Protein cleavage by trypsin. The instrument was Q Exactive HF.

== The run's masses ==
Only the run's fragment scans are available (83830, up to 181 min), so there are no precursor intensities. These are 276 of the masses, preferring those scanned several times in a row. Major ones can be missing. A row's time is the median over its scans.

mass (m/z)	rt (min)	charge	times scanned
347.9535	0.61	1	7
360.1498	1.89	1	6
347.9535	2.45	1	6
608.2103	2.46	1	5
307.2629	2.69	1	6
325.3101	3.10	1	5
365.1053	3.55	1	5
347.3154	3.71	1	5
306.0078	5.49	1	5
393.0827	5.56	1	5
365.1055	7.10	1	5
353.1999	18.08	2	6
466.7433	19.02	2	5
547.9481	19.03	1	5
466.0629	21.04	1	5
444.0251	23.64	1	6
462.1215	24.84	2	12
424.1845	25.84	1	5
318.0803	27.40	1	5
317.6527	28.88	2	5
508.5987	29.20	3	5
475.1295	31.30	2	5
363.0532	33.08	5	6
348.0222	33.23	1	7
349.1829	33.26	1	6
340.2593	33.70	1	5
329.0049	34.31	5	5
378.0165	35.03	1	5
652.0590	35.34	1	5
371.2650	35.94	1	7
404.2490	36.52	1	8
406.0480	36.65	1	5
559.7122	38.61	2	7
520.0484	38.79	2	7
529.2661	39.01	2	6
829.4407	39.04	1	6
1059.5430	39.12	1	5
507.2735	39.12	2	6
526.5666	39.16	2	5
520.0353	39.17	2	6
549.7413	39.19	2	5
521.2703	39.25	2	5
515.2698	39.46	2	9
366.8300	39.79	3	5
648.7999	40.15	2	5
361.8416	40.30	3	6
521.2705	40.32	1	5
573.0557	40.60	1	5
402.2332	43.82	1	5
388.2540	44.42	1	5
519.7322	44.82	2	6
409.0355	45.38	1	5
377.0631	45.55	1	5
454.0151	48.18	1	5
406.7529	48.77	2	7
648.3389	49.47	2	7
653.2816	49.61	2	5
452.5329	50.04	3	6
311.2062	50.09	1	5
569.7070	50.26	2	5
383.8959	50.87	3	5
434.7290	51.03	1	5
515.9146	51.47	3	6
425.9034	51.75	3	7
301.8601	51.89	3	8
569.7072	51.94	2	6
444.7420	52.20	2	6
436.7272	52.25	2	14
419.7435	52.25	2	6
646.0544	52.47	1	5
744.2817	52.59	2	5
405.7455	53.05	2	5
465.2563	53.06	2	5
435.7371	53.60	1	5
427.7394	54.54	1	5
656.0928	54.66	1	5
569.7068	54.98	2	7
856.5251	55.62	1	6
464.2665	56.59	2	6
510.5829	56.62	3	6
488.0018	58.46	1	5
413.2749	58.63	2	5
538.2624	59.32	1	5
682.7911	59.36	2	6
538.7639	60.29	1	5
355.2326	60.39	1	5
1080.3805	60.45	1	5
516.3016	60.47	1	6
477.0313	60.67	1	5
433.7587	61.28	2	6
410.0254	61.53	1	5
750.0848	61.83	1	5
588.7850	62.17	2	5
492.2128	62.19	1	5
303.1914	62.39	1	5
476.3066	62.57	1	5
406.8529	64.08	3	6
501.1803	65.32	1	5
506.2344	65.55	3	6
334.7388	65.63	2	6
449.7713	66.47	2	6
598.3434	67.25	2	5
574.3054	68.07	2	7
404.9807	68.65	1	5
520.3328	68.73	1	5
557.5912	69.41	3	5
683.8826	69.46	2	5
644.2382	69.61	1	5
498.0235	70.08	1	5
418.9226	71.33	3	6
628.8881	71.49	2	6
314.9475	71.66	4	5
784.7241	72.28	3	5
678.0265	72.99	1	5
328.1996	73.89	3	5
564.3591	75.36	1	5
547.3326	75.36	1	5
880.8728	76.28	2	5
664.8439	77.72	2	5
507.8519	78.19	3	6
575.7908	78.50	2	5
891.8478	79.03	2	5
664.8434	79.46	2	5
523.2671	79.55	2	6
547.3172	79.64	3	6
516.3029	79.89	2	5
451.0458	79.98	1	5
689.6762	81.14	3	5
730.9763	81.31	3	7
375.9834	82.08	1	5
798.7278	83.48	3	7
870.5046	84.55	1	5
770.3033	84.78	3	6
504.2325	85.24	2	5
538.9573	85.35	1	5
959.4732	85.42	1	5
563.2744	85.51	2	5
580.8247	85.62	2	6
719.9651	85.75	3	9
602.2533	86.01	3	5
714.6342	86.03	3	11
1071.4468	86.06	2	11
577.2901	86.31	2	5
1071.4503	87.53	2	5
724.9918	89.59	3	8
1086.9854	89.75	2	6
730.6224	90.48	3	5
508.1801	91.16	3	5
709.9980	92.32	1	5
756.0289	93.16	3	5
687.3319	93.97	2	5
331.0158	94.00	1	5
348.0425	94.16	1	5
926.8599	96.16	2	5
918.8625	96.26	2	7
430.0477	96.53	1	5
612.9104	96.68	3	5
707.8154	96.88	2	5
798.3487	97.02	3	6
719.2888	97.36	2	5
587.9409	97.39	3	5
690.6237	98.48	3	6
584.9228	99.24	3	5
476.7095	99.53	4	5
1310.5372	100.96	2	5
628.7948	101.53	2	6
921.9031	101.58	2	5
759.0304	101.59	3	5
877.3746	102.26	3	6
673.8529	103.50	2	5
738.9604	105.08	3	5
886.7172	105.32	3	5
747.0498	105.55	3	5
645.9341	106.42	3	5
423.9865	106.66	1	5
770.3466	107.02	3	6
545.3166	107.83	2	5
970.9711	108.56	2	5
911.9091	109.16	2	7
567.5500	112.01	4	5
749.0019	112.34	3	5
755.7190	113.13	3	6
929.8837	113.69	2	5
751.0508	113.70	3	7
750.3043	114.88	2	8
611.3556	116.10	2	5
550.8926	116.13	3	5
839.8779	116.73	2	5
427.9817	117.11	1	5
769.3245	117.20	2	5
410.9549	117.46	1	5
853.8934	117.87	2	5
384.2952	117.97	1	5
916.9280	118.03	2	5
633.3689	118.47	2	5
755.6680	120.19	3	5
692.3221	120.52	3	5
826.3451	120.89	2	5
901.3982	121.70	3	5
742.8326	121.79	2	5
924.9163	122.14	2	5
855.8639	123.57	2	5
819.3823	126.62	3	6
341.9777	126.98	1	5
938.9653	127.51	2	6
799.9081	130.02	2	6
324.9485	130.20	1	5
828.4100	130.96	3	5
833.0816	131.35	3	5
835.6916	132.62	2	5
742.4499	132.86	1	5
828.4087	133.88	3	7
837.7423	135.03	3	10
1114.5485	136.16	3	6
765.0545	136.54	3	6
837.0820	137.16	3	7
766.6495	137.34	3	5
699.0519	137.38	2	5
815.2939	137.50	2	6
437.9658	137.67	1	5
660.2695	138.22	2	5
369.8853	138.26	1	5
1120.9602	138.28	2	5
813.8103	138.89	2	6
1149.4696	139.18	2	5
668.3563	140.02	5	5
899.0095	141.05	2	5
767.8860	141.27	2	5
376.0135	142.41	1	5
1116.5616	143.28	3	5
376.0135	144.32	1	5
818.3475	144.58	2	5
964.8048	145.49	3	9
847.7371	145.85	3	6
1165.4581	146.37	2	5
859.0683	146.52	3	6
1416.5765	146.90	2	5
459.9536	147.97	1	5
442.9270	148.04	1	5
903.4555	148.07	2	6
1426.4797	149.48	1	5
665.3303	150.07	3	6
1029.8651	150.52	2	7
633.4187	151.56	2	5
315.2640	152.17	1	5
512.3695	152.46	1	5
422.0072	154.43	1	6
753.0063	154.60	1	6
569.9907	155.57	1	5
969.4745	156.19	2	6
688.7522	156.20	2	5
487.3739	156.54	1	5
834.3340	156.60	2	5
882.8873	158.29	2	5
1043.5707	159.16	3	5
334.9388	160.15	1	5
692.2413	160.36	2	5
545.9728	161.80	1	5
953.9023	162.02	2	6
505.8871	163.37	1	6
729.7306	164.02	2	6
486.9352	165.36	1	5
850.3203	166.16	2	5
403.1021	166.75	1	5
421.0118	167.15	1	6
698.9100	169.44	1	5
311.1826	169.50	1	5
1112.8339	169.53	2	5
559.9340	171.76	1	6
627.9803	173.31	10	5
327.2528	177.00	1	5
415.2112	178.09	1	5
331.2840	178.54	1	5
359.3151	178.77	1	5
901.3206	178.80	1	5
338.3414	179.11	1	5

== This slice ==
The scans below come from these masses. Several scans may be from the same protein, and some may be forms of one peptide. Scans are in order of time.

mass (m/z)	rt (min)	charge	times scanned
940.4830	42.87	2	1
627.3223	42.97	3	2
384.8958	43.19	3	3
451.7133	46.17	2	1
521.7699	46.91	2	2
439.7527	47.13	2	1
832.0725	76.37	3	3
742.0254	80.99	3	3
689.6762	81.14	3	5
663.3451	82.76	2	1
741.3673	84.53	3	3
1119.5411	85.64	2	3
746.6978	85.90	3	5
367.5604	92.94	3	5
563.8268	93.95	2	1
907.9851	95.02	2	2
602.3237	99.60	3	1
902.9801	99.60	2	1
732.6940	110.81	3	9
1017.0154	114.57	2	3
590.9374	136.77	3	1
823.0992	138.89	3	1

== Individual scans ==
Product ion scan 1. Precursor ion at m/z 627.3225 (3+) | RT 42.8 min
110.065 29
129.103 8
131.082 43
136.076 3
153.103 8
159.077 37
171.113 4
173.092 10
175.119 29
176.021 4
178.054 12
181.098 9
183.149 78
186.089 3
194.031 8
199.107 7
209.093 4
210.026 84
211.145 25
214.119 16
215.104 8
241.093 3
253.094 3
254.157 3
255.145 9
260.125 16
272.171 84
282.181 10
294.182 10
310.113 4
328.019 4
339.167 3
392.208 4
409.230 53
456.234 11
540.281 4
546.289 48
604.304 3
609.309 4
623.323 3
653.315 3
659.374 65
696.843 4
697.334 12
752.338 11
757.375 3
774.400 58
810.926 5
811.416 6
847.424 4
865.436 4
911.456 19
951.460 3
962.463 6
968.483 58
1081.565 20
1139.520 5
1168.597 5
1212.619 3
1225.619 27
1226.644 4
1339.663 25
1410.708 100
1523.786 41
Sequences that fit: {"SATPIANGSLGHDIHHPR": "almost certain, 99%"}
Matched peaks: [(1410.708, "y13"), (272.171, "y2"), (183.149, "int PI-CO"), (659.374, "y5"), (968.483, "y8"), (774.400, "y6"), (409.230, "y3"), (546.289, "y4"), (131.082, "a2"), (1523.786, "y14"), (159.077, "b2"), (175.119, "y1"), (1225.619, "y11"), (1339.663, "y12"), (211.145, "int PI"), (1081.565, "y9"), (911.456, "y7"), (260.125, "b3"), (697.334, "y13-NH3^2+"), (456.234, "y7^2+"), (173.092, "int AT"), (282.181, "int PIA"), (181.098, "int TP-H2O"), (255.145, "y2-NH3"), (199.107, "int TP"), (810.926, "y15^2+"), (1168.597, "y10"), (696.843, "y13-H2O^2+"), (540.281, "int PIANGS"), (392.208, "y3-NH3"), (310.113, "int GHD"), (171.113, "int LG"), (951.460, "y8-NH3"), (253.094, "int HD"), (757.375, "y6-NH3"), (186.089, "int AN"), (604.304, "y11-H2O^2+"), (339.167, "b4-H2O")]

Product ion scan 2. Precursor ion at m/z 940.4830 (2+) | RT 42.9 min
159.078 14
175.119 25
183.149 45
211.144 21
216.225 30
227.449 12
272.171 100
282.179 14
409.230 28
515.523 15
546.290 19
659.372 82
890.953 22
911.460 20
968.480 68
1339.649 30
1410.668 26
The same neutral mass as scan 1, in a different charge state and at about the same time. Shared peaks include that scan's y1, y2, y3, y4, y5, y7, y8 and y12.
Sequences that fit: {"SATPIANGSLGHDIHHPR": "almost certain, 99%"}
Matched peaks: [(272.171, "y2"), (659.372, "y5"), (968.480, "y8"), (183.149, "int PI-CO"), (1339.649, "y12"), (409.230, "y3"), (175.119, "y1"), (211.144, "int PI"), (911.460, "y7"), (546.290, "y4"), (282.179, "int PIA"), (159.078, "b2")]

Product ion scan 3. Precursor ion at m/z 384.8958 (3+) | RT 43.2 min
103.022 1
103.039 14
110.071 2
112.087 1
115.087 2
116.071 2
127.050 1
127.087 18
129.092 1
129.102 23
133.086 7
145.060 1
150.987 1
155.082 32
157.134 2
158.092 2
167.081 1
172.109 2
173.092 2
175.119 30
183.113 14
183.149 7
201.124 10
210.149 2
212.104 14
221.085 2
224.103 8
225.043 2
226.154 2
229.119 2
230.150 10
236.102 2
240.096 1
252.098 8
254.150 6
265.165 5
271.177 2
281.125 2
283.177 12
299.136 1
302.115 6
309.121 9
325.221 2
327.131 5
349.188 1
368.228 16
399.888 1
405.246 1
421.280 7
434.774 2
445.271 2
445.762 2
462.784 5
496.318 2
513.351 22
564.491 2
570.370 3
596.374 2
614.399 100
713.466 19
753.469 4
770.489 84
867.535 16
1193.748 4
Sequences that fit: {"LDGPGVTKPLR": "almost certain, 99%"}
Matched peaks: [(614.399, "y5"), (770.489, "y7"), (155.082, "int GP"), (175.119, "y1"), (513.351, "y4"), (713.466, "y6"), (127.087, "int GP-CO"), (867.535, "y8"), (368.228, "y3-NH3"), (212.104, "int GPG"), (201.124, "a2"), (230.150, "int TK"), (254.150, "int PGV"), (462.784, "y9^2+"), (327.131, "int DGPG"), (753.469, "y7-NH3"), (158.092, "y1-NH3"), (229.119, "b2"), (226.154, "int KP"), (271.177, "y2-NH3"), (112.087, "R-NH3 immonium")]

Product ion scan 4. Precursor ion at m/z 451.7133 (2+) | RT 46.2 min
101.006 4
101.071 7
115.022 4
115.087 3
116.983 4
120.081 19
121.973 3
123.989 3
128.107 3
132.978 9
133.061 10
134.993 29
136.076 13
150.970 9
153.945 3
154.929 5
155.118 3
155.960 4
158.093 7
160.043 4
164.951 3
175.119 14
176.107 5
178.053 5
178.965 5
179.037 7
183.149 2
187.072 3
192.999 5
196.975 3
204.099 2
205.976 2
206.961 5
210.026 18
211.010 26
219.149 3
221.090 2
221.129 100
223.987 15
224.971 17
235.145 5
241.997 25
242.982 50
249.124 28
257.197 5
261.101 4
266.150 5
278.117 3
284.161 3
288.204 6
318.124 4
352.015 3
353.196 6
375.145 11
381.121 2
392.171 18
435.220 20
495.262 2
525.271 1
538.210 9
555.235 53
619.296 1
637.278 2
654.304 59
Sequences that fit: {"TFVYGGCR": "more likely than not, 80%", "anything else": "less likely, 20%"}
Matched peaks: [(221.129, "a2"), (654.304, "y6"), (555.235, "y5"), (249.124, "b2"), (120.081, "F immonium"), (392.171, "y4"), (175.119, "y1"), (136.076, "Y immonium"), (375.145, "y4-NH3"), (538.210, "y5-NH3"), (158.093, "y1-NH3"), (318.124, "y3-NH3"), (261.101, "y2-NH3"), (221.090, "int YG"), (381.121, "int YGGC"), (637.278, "y6-NH3")]

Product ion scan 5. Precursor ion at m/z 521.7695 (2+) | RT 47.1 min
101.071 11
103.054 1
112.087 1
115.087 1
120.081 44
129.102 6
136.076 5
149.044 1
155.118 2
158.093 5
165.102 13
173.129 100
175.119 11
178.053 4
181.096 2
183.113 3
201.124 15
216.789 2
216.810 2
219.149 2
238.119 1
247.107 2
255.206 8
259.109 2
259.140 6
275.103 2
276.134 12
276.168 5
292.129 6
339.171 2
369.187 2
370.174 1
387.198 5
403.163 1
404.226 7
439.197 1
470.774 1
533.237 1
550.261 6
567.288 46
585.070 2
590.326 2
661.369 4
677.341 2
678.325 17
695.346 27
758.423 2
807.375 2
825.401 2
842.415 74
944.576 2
Sequences that fit: {"TVFQYQTR": "almost certain, 99%"}
Matched peaks: [(173.129, "a2"), (842.415, "y6"), (567.288, "y4"), (120.081, "F immonium"), (695.346, "y5"), (678.325, "y5-NH3"), (201.124, "b2"), (276.134, "int FQ"), (101.071, "Q immonium"), (175.119, "y1"), (404.226, "y3"), (550.261, "y4-NH3"), (292.129, "int QY"), (259.140, "y2-NH3"), (136.076, "Y immonium"), (158.093, "y1-NH3"), (387.198, "y3-NH3"), (276.168, "y2"), (183.113, "b2-H2O"), (339.171, "y5-H2O^2+"), (677.341, "y5-H2O"), (112.087, "R-NH3 immonium"), (439.197, "int FQY")]

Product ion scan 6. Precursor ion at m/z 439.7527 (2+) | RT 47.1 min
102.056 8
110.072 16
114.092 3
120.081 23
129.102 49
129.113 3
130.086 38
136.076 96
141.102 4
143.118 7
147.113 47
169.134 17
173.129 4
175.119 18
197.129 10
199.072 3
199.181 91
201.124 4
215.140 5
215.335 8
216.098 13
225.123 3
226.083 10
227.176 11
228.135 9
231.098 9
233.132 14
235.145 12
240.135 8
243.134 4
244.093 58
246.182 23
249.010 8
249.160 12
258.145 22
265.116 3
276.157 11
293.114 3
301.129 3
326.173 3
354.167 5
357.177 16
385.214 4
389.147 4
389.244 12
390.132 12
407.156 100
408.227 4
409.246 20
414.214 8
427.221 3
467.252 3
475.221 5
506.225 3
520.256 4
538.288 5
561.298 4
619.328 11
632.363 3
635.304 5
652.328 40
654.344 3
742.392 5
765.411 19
Sequences that fit: {"LINEYVK": "almost certain, 99%"}
Matched peaks: [(407.156, "int NEY"), (136.076, "Y immonium"), (199.181, "a2"), (129.102, "y1-H2O"), (147.113, "y1"), (652.328, "y5"), (130.086, "y1-NH3"), (246.182, "y2"), (409.246, "y3"), (765.411, "y6"), (357.177, "int INE"), (227.176, "b2"), (102.056, "E immonium"), (538.288, "y4"), (635.304, "y5-NH3"), (389.147, "int NEY-H2O"), (506.225, "int NEYV")]

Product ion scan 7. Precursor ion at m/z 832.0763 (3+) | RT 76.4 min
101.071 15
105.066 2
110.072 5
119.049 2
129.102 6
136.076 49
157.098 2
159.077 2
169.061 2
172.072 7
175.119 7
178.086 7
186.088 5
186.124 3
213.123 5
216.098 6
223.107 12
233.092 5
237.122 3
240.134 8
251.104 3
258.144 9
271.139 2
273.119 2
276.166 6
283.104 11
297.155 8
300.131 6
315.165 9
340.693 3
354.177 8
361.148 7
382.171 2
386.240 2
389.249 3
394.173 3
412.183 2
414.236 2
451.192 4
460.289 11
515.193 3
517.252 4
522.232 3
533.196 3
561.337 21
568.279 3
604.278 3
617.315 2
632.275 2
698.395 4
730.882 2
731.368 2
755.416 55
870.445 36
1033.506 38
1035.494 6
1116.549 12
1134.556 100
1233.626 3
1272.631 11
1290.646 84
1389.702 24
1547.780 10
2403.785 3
Sequences that fit: unidentified

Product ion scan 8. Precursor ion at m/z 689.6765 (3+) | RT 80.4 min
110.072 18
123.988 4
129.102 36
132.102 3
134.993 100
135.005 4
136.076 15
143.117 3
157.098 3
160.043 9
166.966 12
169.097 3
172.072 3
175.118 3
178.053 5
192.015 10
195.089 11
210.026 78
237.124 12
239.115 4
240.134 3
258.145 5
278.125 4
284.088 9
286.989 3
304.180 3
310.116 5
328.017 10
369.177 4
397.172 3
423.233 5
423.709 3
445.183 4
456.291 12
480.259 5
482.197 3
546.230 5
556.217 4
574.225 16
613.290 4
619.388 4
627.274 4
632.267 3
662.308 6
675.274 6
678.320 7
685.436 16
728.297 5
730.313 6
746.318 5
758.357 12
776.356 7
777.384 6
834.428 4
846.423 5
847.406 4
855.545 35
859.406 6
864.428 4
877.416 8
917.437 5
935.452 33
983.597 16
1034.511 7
Sequences that fit: {"KYSQGNVSAVGVTYDGHTAL": "highly likely, 90%"}
Matched peaks: [(935.452, "b9"), (110.072, "H immonium"), (136.076, "Y immonium"), (758.357, "y7-H2O"), (877.416, "y8"), (776.356, "y7"), (1034.511, "b10"), (678.320, "b6"), (777.384, "b7"), (859.406, "y8-H2O"), (846.423, "b8-H2O"), (917.437, "b9-H2O"), (480.259, "y5-H2O"), (423.233, "y4-H2O"), (258.145, "int VSA"), (310.116, "int DGH"), (864.428, "b8"), (613.290, "y6"), (847.406, "b8-NH3"), (240.134, "int VSA-H2O"), (132.102, "y1"), (423.709, "b8-H2O^2+")]

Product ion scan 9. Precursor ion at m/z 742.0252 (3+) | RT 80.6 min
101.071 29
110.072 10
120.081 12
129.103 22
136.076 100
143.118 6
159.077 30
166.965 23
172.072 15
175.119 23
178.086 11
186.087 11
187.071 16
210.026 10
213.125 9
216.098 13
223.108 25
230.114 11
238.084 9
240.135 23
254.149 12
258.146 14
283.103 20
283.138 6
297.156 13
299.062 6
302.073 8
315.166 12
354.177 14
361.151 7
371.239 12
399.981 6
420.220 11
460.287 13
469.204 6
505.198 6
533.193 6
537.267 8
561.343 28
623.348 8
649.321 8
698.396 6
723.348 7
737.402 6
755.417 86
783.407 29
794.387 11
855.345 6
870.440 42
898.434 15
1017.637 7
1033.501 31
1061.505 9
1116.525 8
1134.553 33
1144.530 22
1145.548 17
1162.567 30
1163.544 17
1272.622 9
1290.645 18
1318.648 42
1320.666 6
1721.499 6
Sequences that fit: {"YSQGNVS[Formyl]AVGVTYDGHTALTR": "less likely, 30%", "anything else": "more likely than not, 70%"}
Matched peaks: [(136.076, "Y immonium"), (755.417, "y7"), (870.440, "y8"), (1134.553, "y10"), (1033.501, "y9"), (159.077, "int S[Formyl]A-CO"), (101.071, "Q immonium"), (223.108, "a2"), (240.135, "int GVT-H2O"), (175.119, "y1"), (1290.645, "y12"), (187.071, "int S[Formyl]A"), (172.072, "int GN"), (258.146, "int GVT"), (216.098, "int SQ"), (460.287, "y4"), (371.239, "y3-H2O"), (186.087, "int QG"), (110.072, "H immonium"), (1272.622, "y12-H2O"), (361.151, "b3-H2O"), (698.396, "y6"), (737.402, "y7-H2O")]

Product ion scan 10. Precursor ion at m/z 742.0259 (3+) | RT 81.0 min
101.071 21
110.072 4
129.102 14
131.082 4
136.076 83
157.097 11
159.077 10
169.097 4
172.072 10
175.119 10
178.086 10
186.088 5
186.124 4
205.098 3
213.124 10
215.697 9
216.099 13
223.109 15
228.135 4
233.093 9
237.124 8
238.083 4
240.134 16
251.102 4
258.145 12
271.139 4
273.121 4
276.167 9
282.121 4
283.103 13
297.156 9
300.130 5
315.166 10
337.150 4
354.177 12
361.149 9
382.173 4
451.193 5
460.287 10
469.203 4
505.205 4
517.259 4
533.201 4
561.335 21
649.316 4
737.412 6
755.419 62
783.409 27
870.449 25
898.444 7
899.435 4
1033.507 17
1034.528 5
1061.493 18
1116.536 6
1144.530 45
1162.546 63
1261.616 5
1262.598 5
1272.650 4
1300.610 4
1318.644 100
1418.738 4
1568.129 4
Sequences that fit: {"YSQGNVSAVGVT[Formyl]YDGHTALTR": "highly likely, 90%"}
Matched peaks: [(1318.644, "y12"), (136.076, "Y immonium"), (1162.546, "y10"), (755.419, "y7"), (1144.530, "y10-H2O"), (870.449, "y8"), (561.335, "y5"), (101.071, "Q immonium"), (1033.507, "y9"), (240.134, "int VSA-H2O"), (223.109, "a2"), (129.102, "int VG-CO"), (216.099, "int SQ"), (258.145, "int VSA"), (157.097, "int VG"), (175.119, "y1"), (159.077, "int SA"), (315.166, "int SAVG"), (172.072, "int GN"), (460.287, "y4"), (361.149, "b3-H2O"), (233.093, "b2-H2O"), (276.167, "y2"), (737.412, "y7-H2O"), (186.088, "int QG"), (1261.616, "y11"), (300.130, "int QGN"), (131.082, "int SA-CO"), (1300.610, "y12-H2O"), (228.135, "int AVG"), (517.259, "y9^2+"), (273.121, "int SQG"), (110.072, "H immonium"), (271.139, "int GNV"), (533.201, "b5-NH3"), (251.102, "b2"), (186.124, "y3-H2O^2+")]

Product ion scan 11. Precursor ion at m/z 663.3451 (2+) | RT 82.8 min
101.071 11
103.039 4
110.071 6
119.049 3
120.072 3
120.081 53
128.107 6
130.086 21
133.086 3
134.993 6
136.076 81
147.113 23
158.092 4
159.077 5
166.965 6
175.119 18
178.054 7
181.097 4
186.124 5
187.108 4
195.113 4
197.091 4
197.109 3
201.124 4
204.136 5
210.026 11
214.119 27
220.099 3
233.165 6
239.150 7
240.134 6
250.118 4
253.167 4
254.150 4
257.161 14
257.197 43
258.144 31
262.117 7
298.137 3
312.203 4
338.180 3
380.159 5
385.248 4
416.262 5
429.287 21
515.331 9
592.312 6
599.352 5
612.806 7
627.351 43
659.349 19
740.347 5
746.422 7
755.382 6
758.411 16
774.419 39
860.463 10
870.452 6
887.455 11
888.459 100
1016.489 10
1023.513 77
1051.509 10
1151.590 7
Sequences that fit: {"[Acetyl]-LRDSLFNYQK": "more likely than not, 70%", "anything else": "less likely, 30%"}
Matched peaks: [(888.459, "b7"), (136.076, "Y immonium"), (120.081, "F immonium"), (627.351, "b5"), (774.419, "b6"), (258.144, "y2-NH3"), (147.113, "y1"), (130.086, "y1-NH3"), (257.161, "y2-H2O"), (101.071, "Q immonium"), (860.463, "a7"), (1051.509, "b8"), (746.422, "a6"), (262.117, "int FN"), (870.452, "b7-H2O"), (128.107, "a1"), (599.352, "a5"), (201.124, "int SL"), (312.203, "b2")]

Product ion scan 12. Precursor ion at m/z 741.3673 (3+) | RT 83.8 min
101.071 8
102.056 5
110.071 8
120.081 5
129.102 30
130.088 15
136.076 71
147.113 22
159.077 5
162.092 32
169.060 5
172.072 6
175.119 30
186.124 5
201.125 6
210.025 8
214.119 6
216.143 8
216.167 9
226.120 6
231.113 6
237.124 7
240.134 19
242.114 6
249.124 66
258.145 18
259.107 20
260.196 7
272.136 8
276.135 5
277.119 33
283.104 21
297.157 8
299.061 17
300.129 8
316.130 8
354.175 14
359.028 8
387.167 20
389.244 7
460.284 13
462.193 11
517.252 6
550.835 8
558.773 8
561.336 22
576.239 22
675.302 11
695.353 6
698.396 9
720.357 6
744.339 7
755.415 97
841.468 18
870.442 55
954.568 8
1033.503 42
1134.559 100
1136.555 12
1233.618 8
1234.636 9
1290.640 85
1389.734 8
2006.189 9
Against scan 10, the neutral mass is about 1.98 Da lighter. The peaks in common include that scan's y1, y4, y5, y7, y8, y9 and y9^2+.
Sequences that fit: {"[Delta:H(2)C(2)]-YSQGNVSAVGVTYDGHTALTR": "highly likely, 90%"}
Matched peaks: [(1134.559, "y10"), (755.415, "y7"), (1290.640, "y12"), (136.076, "Y immonium"), (249.124, "a2"), (870.442, "y8"), (1033.503, "y9"), (277.119, "b2"), (162.092, "a1"), (175.119, "y1"), (561.336, "y5"), (576.239, "b5"), (387.167, "b3-H2O"), (259.107, "b2-H2O"), (240.134, "int VSA-H2O"), (258.145, "int VSA"), (460.284, "y4"), (675.302, "b6"), (462.193, "b4"), (698.396, "y6"), (558.773, "y10-H2O^2+"), (1233.618, "y11"), (101.071, "Q immonium"), (300.129, "int QGN"), (1389.734, "y13"), (110.071, "H immonium"), (389.244, "y3"), (744.339, "b7-H2O"), (517.252, "y9^2+"), (695.353, "y13^2+"), (172.072, "int GN"), (214.119, "int NV"), (201.125, "int VT"), (186.124, "y3-H2O^2+"), (159.077, "int SA")]

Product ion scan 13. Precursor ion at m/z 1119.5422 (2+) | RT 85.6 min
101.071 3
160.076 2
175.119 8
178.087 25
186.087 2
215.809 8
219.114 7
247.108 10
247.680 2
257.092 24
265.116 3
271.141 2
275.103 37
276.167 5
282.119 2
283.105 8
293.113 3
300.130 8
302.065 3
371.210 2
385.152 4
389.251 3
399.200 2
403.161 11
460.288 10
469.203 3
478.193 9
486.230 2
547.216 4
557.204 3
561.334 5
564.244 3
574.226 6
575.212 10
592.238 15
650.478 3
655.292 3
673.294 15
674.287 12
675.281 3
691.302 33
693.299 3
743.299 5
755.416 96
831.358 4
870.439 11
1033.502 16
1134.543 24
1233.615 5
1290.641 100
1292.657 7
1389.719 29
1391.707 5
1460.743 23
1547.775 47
Against scan 10, this peptide measures about 14.01 Da heavier. Recurring here: scan 10's y1, y2, y4, y5, y7, y8 and y9.
Sequences that fit: {"[Acetyl]-YSQGNVSAVGVTYDGHTALTR": "more likely than not, 80%", "anything else": "less likely, 20%"}
Matched peaks: [(1290.641, "y12"), (755.416, "y7"), (1547.775, "y15"), (275.103, "b2-H2O"), (691.302, "b6"), (1389.719, "y13"), (178.087, "a1"), (1134.543, "y10"), (1460.743, "y14"), (1033.502, "y9"), (592.238, "b5"), (673.294, "b6-H2O"), (674.287, "b6-NH3"), (870.439, "y8"), (403.161, "b3-H2O"), (575.212, "b5-NH3"), (460.288, "y4"), (478.193, "b4"), (175.119, "y1"), (300.130, "int QGN"), (574.226, "b5-H2O"), (561.334, "y5"), (1233.615, "y11"), (276.167, "y2"), (831.358, "b8-H2O"), (265.116, "a2"), (293.113, "b2"), (101.071, "Q immonium"), (389.251, "y3"), (564.244, "a5"), (186.087, "int QG"), (271.141, "int GNV"), (399.200, "int QGNV")]

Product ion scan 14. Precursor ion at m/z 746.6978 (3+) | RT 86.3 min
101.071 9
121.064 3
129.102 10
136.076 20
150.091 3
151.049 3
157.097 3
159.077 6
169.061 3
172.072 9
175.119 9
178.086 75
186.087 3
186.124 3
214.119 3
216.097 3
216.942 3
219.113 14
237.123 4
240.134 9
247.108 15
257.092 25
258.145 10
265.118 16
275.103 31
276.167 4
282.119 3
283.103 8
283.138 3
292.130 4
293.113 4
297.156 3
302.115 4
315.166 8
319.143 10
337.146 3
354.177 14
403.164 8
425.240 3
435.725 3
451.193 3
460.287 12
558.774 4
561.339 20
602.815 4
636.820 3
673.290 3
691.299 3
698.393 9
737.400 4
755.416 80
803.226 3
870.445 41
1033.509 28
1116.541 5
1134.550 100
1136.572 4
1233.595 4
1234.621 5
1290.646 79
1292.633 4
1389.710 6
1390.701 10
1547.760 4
Relative to scan 10, this peptide measures about 14.02 Da heavier. Shared peaks include that scan's y1, y2, y4, y5, y7, y8 and y9.
Sequences that fit: {"[Acetyl]-YSQGNVSAVGVTYDGHTALTR": "highly likely, 90%"}
Matched peaks: [(1134.550, "y10"), (755.416, "y7"), (1290.646, "y12"), (178.086, "a1"), (870.445, "y8"), (275.103, "b2-H2O"), (1033.509, "y9"), (136.076, "Y immonium"), (561.339, "y5"), (265.118, "a2"), (460.287, "y4"), (258.145, "int VSA"), (129.102, "int VG-CO"), (101.071, "Q immonium"), (172.072, "int GN"), (698.393, "y6"), (175.119, "y1"), (240.134, "int VSA-H2O"), (315.166, "int SAVG"), (403.164, "b3-H2O"), (1389.710, "y13"), (159.077, "int SA"), (1116.541, "y10-H2O"), (558.774, "y10-H2O^2+"), (276.167, "y2"), (1547.760, "y15"), (737.400, "y7-H2O"), (293.113, "b2"), (691.299, "b6"), (636.820, "y12-H2O^2+"), (216.097, "int SQ"), (186.124, "y3-H2O^2+"), (157.097, "int VG"), (673.290, "b6-H2O"), (186.087, "int QG"), (214.119, "int NV"), (435.725, "y8^2+")]

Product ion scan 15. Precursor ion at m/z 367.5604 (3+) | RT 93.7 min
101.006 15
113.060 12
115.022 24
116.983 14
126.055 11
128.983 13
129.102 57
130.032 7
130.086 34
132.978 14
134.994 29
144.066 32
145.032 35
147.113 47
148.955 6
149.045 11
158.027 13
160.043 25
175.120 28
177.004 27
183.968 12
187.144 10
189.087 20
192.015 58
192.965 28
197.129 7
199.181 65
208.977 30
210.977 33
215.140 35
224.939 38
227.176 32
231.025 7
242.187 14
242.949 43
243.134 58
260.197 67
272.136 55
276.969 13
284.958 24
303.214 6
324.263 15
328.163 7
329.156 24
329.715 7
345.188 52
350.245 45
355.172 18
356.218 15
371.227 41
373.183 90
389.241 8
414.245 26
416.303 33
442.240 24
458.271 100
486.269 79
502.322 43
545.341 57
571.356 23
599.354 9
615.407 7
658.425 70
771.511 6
Sequences that fit: {"RDTLLLELK": "highly likely, 90%"}
Matched peaks: [(458.271, "a4"), (373.183, "b3"), (486.269, "b4"), (260.197, "y2"), (129.102, "y1-H2O"), (272.136, "b2"), (345.188, "a3"), (147.113, "y1"), (502.322, "y4"), (371.227, "y3-H2O"), (130.086, "y1-NH3"), (571.356, "a5"), (355.172, "b3-H2O"), (356.218, "int LLE"), (242.187, "y2-H2O"), (599.354, "b5"), (389.241, "y3"), (615.407, "y5")]

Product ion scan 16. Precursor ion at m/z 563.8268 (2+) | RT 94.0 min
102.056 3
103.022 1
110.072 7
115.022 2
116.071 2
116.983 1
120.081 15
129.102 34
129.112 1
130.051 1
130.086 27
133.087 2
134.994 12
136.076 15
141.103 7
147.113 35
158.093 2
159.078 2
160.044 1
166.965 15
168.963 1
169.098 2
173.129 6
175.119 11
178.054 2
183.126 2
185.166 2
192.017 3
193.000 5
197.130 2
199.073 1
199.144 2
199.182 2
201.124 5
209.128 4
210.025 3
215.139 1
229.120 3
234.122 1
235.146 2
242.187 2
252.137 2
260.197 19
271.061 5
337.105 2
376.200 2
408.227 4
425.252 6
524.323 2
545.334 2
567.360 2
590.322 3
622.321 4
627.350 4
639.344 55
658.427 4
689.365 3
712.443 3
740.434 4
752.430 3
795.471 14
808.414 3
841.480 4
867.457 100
Sequences that fit: {"[Delta:H(2)C(2)]-RLEVDIDIK": "highly likely, 85%", "anything else": "less likely, 15%"}
Matched peaks: [(867.457, "b7"), (639.344, "b5"), (147.113, "y1"), (129.102, "y1-H2O"), (130.086, "y1-NH3"), (260.197, "y2"), (425.252, "b3"), (201.124, "int EV-CO"), (622.321, "b5-NH3"), (408.227, "b3-NH3"), (229.120, "int EV"), (102.056, "E immonium"), (752.430, "b6"), (524.323, "b4"), (242.187, "y2-H2O"), (183.126, "b1"), (129.112, "R immonium")]

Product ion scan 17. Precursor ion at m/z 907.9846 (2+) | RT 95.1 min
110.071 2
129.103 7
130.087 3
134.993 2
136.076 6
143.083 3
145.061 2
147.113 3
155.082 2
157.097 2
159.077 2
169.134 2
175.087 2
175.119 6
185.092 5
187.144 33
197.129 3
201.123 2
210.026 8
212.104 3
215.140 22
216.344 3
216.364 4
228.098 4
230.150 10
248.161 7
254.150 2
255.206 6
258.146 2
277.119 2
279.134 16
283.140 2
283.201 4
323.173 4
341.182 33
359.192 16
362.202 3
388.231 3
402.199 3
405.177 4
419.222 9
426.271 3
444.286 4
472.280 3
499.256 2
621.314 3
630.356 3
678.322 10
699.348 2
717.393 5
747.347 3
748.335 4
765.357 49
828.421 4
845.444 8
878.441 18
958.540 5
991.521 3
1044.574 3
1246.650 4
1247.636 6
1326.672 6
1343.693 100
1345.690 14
Sequences that fit: {"TISGIPSSNIQSLEVNR": "almost certain, 99%"}
Matched peaks: [(1343.693, "y12"), (187.144, "a2"), (341.182, "b4-H2O"), (215.140, "b2"), (359.192, "b4"), (845.444, "y7"), (1326.672, "y12-NH3"), (175.119, "y1"), (717.393, "y6"), (185.092, "int PS"), (958.540, "y8"), (1246.650, "y11"), (828.421, "y7-NH3"), (630.356, "y5"), (197.129, "b2-H2O"), (402.199, "int SSNI"), (472.280, "b5"), (388.231, "y3"), (145.061, "int SG"), (499.256, "y4-H2O"), (201.123, "int IS"), (258.146, "int ISG"), (157.097, "int PS-CO")]

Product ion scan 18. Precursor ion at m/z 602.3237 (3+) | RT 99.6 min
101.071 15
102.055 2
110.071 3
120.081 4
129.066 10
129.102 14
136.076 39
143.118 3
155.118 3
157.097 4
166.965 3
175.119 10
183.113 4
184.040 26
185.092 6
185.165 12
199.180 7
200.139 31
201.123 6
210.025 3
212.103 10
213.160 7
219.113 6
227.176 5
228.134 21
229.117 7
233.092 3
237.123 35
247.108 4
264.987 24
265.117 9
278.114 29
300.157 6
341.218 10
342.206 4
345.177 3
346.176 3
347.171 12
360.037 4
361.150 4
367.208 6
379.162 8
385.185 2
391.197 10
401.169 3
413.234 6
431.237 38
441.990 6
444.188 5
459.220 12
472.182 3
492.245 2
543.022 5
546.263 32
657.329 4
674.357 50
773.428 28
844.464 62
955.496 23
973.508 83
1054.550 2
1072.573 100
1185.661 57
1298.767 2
Sequences that fit: {"GATYNIIVEAVKDQQR": "almost certain, 99%"}
Matched peaks: [(1072.573, "y9"), (973.508, "y8"), (844.464, "y7"), (1185.661, "y10"), (674.357, "y5"), (136.076, "Y immonium"), (431.237, "y3"), (237.123, "int TY-CO"), (546.263, "y4"), (200.139, "int NI-CO"), (278.114, "int YN"), (773.428, "y6"), (955.496, "y8-H2O"), (228.134, "int NI"), (101.071, "a2"), (185.165, "int IV-CO"), (129.066, "b2"), (175.119, "y1"), (341.218, "int NII"), (391.197, "int YNI"), (212.103, "b3-H2O"), (265.117, "int TY"), (379.162, "int TYN"), (213.160, "int IV"), (229.117, "int VE"), (199.180, "int II-CO"), (300.157, "int VEA"), (201.123, "int VE-CO"), (227.176, "int II"), (361.150, "int TYN-H2O"), (247.108, "int TY-H2O"), (657.329, "y5-NH3"), (102.055, "E immonium"), (492.245, "int TYNI")]

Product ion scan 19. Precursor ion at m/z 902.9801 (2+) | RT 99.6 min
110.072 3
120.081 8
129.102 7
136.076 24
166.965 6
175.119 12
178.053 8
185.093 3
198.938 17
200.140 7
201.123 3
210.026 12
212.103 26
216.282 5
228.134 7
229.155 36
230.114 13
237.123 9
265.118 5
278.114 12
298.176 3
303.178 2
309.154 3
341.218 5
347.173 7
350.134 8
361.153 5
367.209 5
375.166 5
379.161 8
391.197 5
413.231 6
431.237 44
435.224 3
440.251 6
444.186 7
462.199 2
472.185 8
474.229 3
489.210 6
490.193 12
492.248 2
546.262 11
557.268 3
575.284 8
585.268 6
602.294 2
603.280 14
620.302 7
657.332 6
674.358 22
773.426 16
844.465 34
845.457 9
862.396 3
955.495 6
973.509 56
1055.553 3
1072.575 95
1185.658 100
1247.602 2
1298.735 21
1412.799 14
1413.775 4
The same neutral mass as scan 18, in a different charge state and at about the same time. The peaks in common include that scan's y3, y4, y5, y6, y7, y8, y9 and y10.
Sequences that fit: {"GATYNIIVEAVKDQQR": "almost certain, 99%"}
Matched peaks: [(1185.658, "y10"), (1072.575, "y9"), (973.509, "y8"), (431.237, "y3"), (844.465, "y7"), (212.103, "b3-H2O"), (136.076, "Y immonium"), (674.358, "y5"), (1298.735, "y11"), (773.426, "y6"), (1412.799, "y12"), (603.280, "b6-NH3"), (230.114, "b3"), (278.114, "int YN"), (490.193, "b5-NH3"), (175.119, "y1"), (546.262, "y4"), (237.123, "int TY-CO"), (379.161, "int TYN"), (200.140, "int NI-CO"), (620.302, "b6"), (228.134, "int NI"), (489.210, "b5-H2O"), (657.332, "y5-NH3"), (955.495, "y8-H2O"), (391.197, "int YNI"), (375.166, "b4-H2O"), (265.118, "int TY"), (341.218, "int NII"), (361.153, "int TYN-H2O"), (1055.553, "y9-NH3"), (492.248, "int TYNI"), (602.294, "b6-H2O"), (303.178, "y2")]

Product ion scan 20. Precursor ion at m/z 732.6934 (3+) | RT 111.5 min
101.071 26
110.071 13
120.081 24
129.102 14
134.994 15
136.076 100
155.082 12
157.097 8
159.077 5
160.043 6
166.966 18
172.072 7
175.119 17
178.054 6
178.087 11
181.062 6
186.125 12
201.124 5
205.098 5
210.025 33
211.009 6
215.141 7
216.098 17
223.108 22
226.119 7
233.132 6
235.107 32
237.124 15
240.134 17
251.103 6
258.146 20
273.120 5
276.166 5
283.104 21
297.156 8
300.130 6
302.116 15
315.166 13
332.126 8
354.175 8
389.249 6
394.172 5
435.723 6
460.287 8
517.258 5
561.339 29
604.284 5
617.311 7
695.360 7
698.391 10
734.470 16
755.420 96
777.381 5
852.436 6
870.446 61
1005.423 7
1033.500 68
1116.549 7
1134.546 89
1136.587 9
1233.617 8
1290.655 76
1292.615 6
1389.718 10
Compared with scan 12, the neutral mass is about 26.02 Da lighter. Shared peaks include that scan's y8, y9, y9^2+, y10, y11, y12, y13 and y13^2+. Moved by the same mass: that scan's b2 to 251.103.
Sequences that fit: {"YSQGNVSAVGVTYDGHTALTR": "almost certain, 99%"}
Matched peaks: [(136.076, "Y immonium"), (755.420, "y7"), (1134.546, "y10"), (1290.655, "y12"), (1033.500, "y9"), (870.446, "y8"), (561.339, "y5"), (101.071, "Q immonium"), (223.108, "a2"), (258.146, "int VSA"), (175.119, "y1"), (240.134, "int VSA-H2O"), (216.098, "int SQ"), (129.102, "int VG-CO"), (315.166, "int SAVG"), (110.071, "H immonium"), (186.125, "y3-H2O^2+"), (1389.718, "y13"), (698.391, "y6"), (460.287, "y4"), (1233.617, "y11"), (157.097, "int VG"), (172.072, "int GN"), (695.360, "y13^2+"), (215.141, "int LT"), (1116.549, "y10-H2O"), (617.311, "y11^2+"), (852.436, "y8-H2O"), (251.103, "b2"), (300.130, "int QGN"), (389.249, "y3"), (435.723, "y8^2+"), (517.258, "y9^2+"), (273.120, "int SQG"), (159.077, "int SA"), (201.124, "int VT"), (276.166, "y2")]

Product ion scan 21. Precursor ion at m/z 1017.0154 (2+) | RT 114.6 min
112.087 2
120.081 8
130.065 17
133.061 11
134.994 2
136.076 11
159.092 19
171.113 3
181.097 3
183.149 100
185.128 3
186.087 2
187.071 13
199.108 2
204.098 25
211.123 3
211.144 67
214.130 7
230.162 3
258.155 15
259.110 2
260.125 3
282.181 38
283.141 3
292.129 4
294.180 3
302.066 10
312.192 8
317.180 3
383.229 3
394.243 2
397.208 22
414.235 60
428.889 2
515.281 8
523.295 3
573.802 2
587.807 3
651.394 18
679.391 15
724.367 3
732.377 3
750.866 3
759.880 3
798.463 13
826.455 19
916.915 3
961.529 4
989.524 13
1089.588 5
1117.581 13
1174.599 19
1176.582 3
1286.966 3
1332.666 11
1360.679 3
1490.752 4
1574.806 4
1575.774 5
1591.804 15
Sequences that fit: {"RTPPAGVFYQGWSATPIAN": "almost certain, 99%"}
Matched peaks: [(183.149, "int PI-CO"), (211.144, "int PI"), (414.235, "y4"), (282.181, "int PIA"), (204.098, "y2"), (397.208, "y4-NH3"), (1174.599, "b11"), (159.092, "W immonium"), (826.455, "b8"), (651.394, "a7"), (258.155, "b2"), (679.391, "b7"), (798.463, "a8"), (989.524, "b9"), (1117.581, "b10"), (187.071, "y2-NH3"), (136.076, "Y immonium"), (133.061, "y1"), (515.281, "y5"), (120.081, "F immonium"), (312.192, "int TPI"), (1089.588, "a10"), (961.529, "a9"), (292.129, "int YQ"), (523.295, "b5"), (1360.679, "b12"), (294.180, "int TPI-H2O"), (750.866, "b14-H2O^2+"), (260.125, "int SAT"), (724.367, "b13^2+"), (185.128, "int IA"), (171.113, "int TP-CO"), (181.097, "int TP-H2O"), (587.807, "b11^2+"), (759.880, "b14^2+"), (230.162, "a2"), (383.229, "int ATPI"), (317.180, "y3"), (112.087, "R-NH3 immonium"), (199.108, "int TP"), (186.087, "y2-H2O")]

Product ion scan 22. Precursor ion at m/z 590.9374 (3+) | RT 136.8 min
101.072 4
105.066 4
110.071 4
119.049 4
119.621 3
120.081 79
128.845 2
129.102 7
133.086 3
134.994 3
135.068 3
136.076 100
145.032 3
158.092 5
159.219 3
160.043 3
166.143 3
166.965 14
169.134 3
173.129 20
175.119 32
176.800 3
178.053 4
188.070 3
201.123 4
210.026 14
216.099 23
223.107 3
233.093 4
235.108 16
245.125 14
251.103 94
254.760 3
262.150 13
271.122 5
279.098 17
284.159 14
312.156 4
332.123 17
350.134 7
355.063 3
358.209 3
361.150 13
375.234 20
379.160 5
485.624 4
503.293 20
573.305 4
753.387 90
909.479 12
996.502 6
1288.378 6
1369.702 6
Sequences that fit: {"DYFSDFSGVYSQISR": "almost certain, 99%"}
Matched peaks: [(136.076, "Y immonium"), (251.103, "a2"), (753.387, "y6"), (120.081, "F immonium"), (175.119, "y1"), (216.099, "int SQ"), (503.293, "y4"), (375.234, "y3"), (173.129, "int IS-CO"), (332.123, "int FSD-H2O"), (279.098, "b2"), (235.108, "int FS"), (245.125, "y2-NH3"), (361.150, "int YSQ-H2O"), (262.150, "y2"), (909.479, "y8"), (350.134, "int FSD"), (996.502, "y9"), (158.092, "y1-NH3"), (379.160, "int YSQ"), (573.305, "y5-NH3"), (201.123, "int IS"), (101.072, "Q immonium"), (358.209, "y3-NH3")]

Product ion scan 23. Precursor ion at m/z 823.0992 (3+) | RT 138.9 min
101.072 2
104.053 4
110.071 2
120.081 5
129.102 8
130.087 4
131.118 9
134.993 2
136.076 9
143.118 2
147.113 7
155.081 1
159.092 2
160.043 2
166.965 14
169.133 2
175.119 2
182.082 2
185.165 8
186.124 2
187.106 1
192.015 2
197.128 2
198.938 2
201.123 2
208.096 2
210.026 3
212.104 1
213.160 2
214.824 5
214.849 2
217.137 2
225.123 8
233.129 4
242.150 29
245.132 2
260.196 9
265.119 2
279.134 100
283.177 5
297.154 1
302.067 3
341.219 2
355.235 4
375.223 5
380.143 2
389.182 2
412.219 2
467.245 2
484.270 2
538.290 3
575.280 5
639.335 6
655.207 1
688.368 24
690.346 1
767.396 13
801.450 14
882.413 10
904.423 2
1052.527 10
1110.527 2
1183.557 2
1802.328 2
Sequences that fit: {"LQLEPGKEYLIMGLDGATYDLK": "almost certain, 99%"}
Matched peaks: [(242.150, "b2"), (688.368, "int PGKEYL"), (767.396, "y7"), (1052.527, "y10"), (882.413, "y8"), (136.076, "Y immonium"), (260.196, "y2"), (129.102, "y1-H2O"), (225.123, "b2-NH3"), (147.113, "y1"), (639.335, "y5"), (283.177, "int PGK"), (375.223, "y3"), (575.280, "int PGKEY"), (355.235, "b3"), (104.053, "M immonium"), (130.087, "y1-NH3"), (538.290, "y4"), (380.143, "int TYD"), (1183.557, "y11"), (101.072, "Q immonium"), (484.270, "b4"), (467.245, "b4-NH3"), (412.219, "int EPGK")]

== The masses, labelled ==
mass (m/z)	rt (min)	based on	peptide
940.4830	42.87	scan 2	SATPIANGSLGHDIHHPR
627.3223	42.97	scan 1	SATPIANGSLGHDIHHPR
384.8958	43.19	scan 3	LDGPGVTKPLR
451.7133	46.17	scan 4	TFVYGGCR (uncertain)
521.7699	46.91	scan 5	TVFQYQTR
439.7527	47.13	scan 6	LINEYVK
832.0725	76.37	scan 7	unknown
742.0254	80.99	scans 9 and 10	YSQGNVSAVGVT[Formyl]YDGHTALTR
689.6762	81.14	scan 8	KYSQGNVSAVGVTYDGHTAL
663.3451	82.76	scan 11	[Acetyl]-LRDSLFNYQK (uncertain)
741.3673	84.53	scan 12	[Delta:H(2)C(2)]-YSQGNVSAVGVTYDGHTALTR
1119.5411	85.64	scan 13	[Acetyl]-YSQGNVSAVGVTYDGHTALTR (uncertain)
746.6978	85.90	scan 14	[Acetyl]-YSQGNVSAVGVTYDGHTALTR
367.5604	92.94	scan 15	RDTLLLELK
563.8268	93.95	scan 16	[Delta:H(2)C(2)]-RLEVDIDIK
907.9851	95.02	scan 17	TISGIPSSNIQSLEVNR
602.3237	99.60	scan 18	GATYNIIVEAVKDQQR
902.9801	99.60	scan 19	GATYNIIVEAVKDQQR
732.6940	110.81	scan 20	YSQGNVSAVGVTYDGHTALTR
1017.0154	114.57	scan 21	RTPPAGVFYQGWSATPIAN
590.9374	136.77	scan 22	DYFSDFSGVYSQISR
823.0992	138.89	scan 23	LQLEPGKEYLIMGLDGATYDLK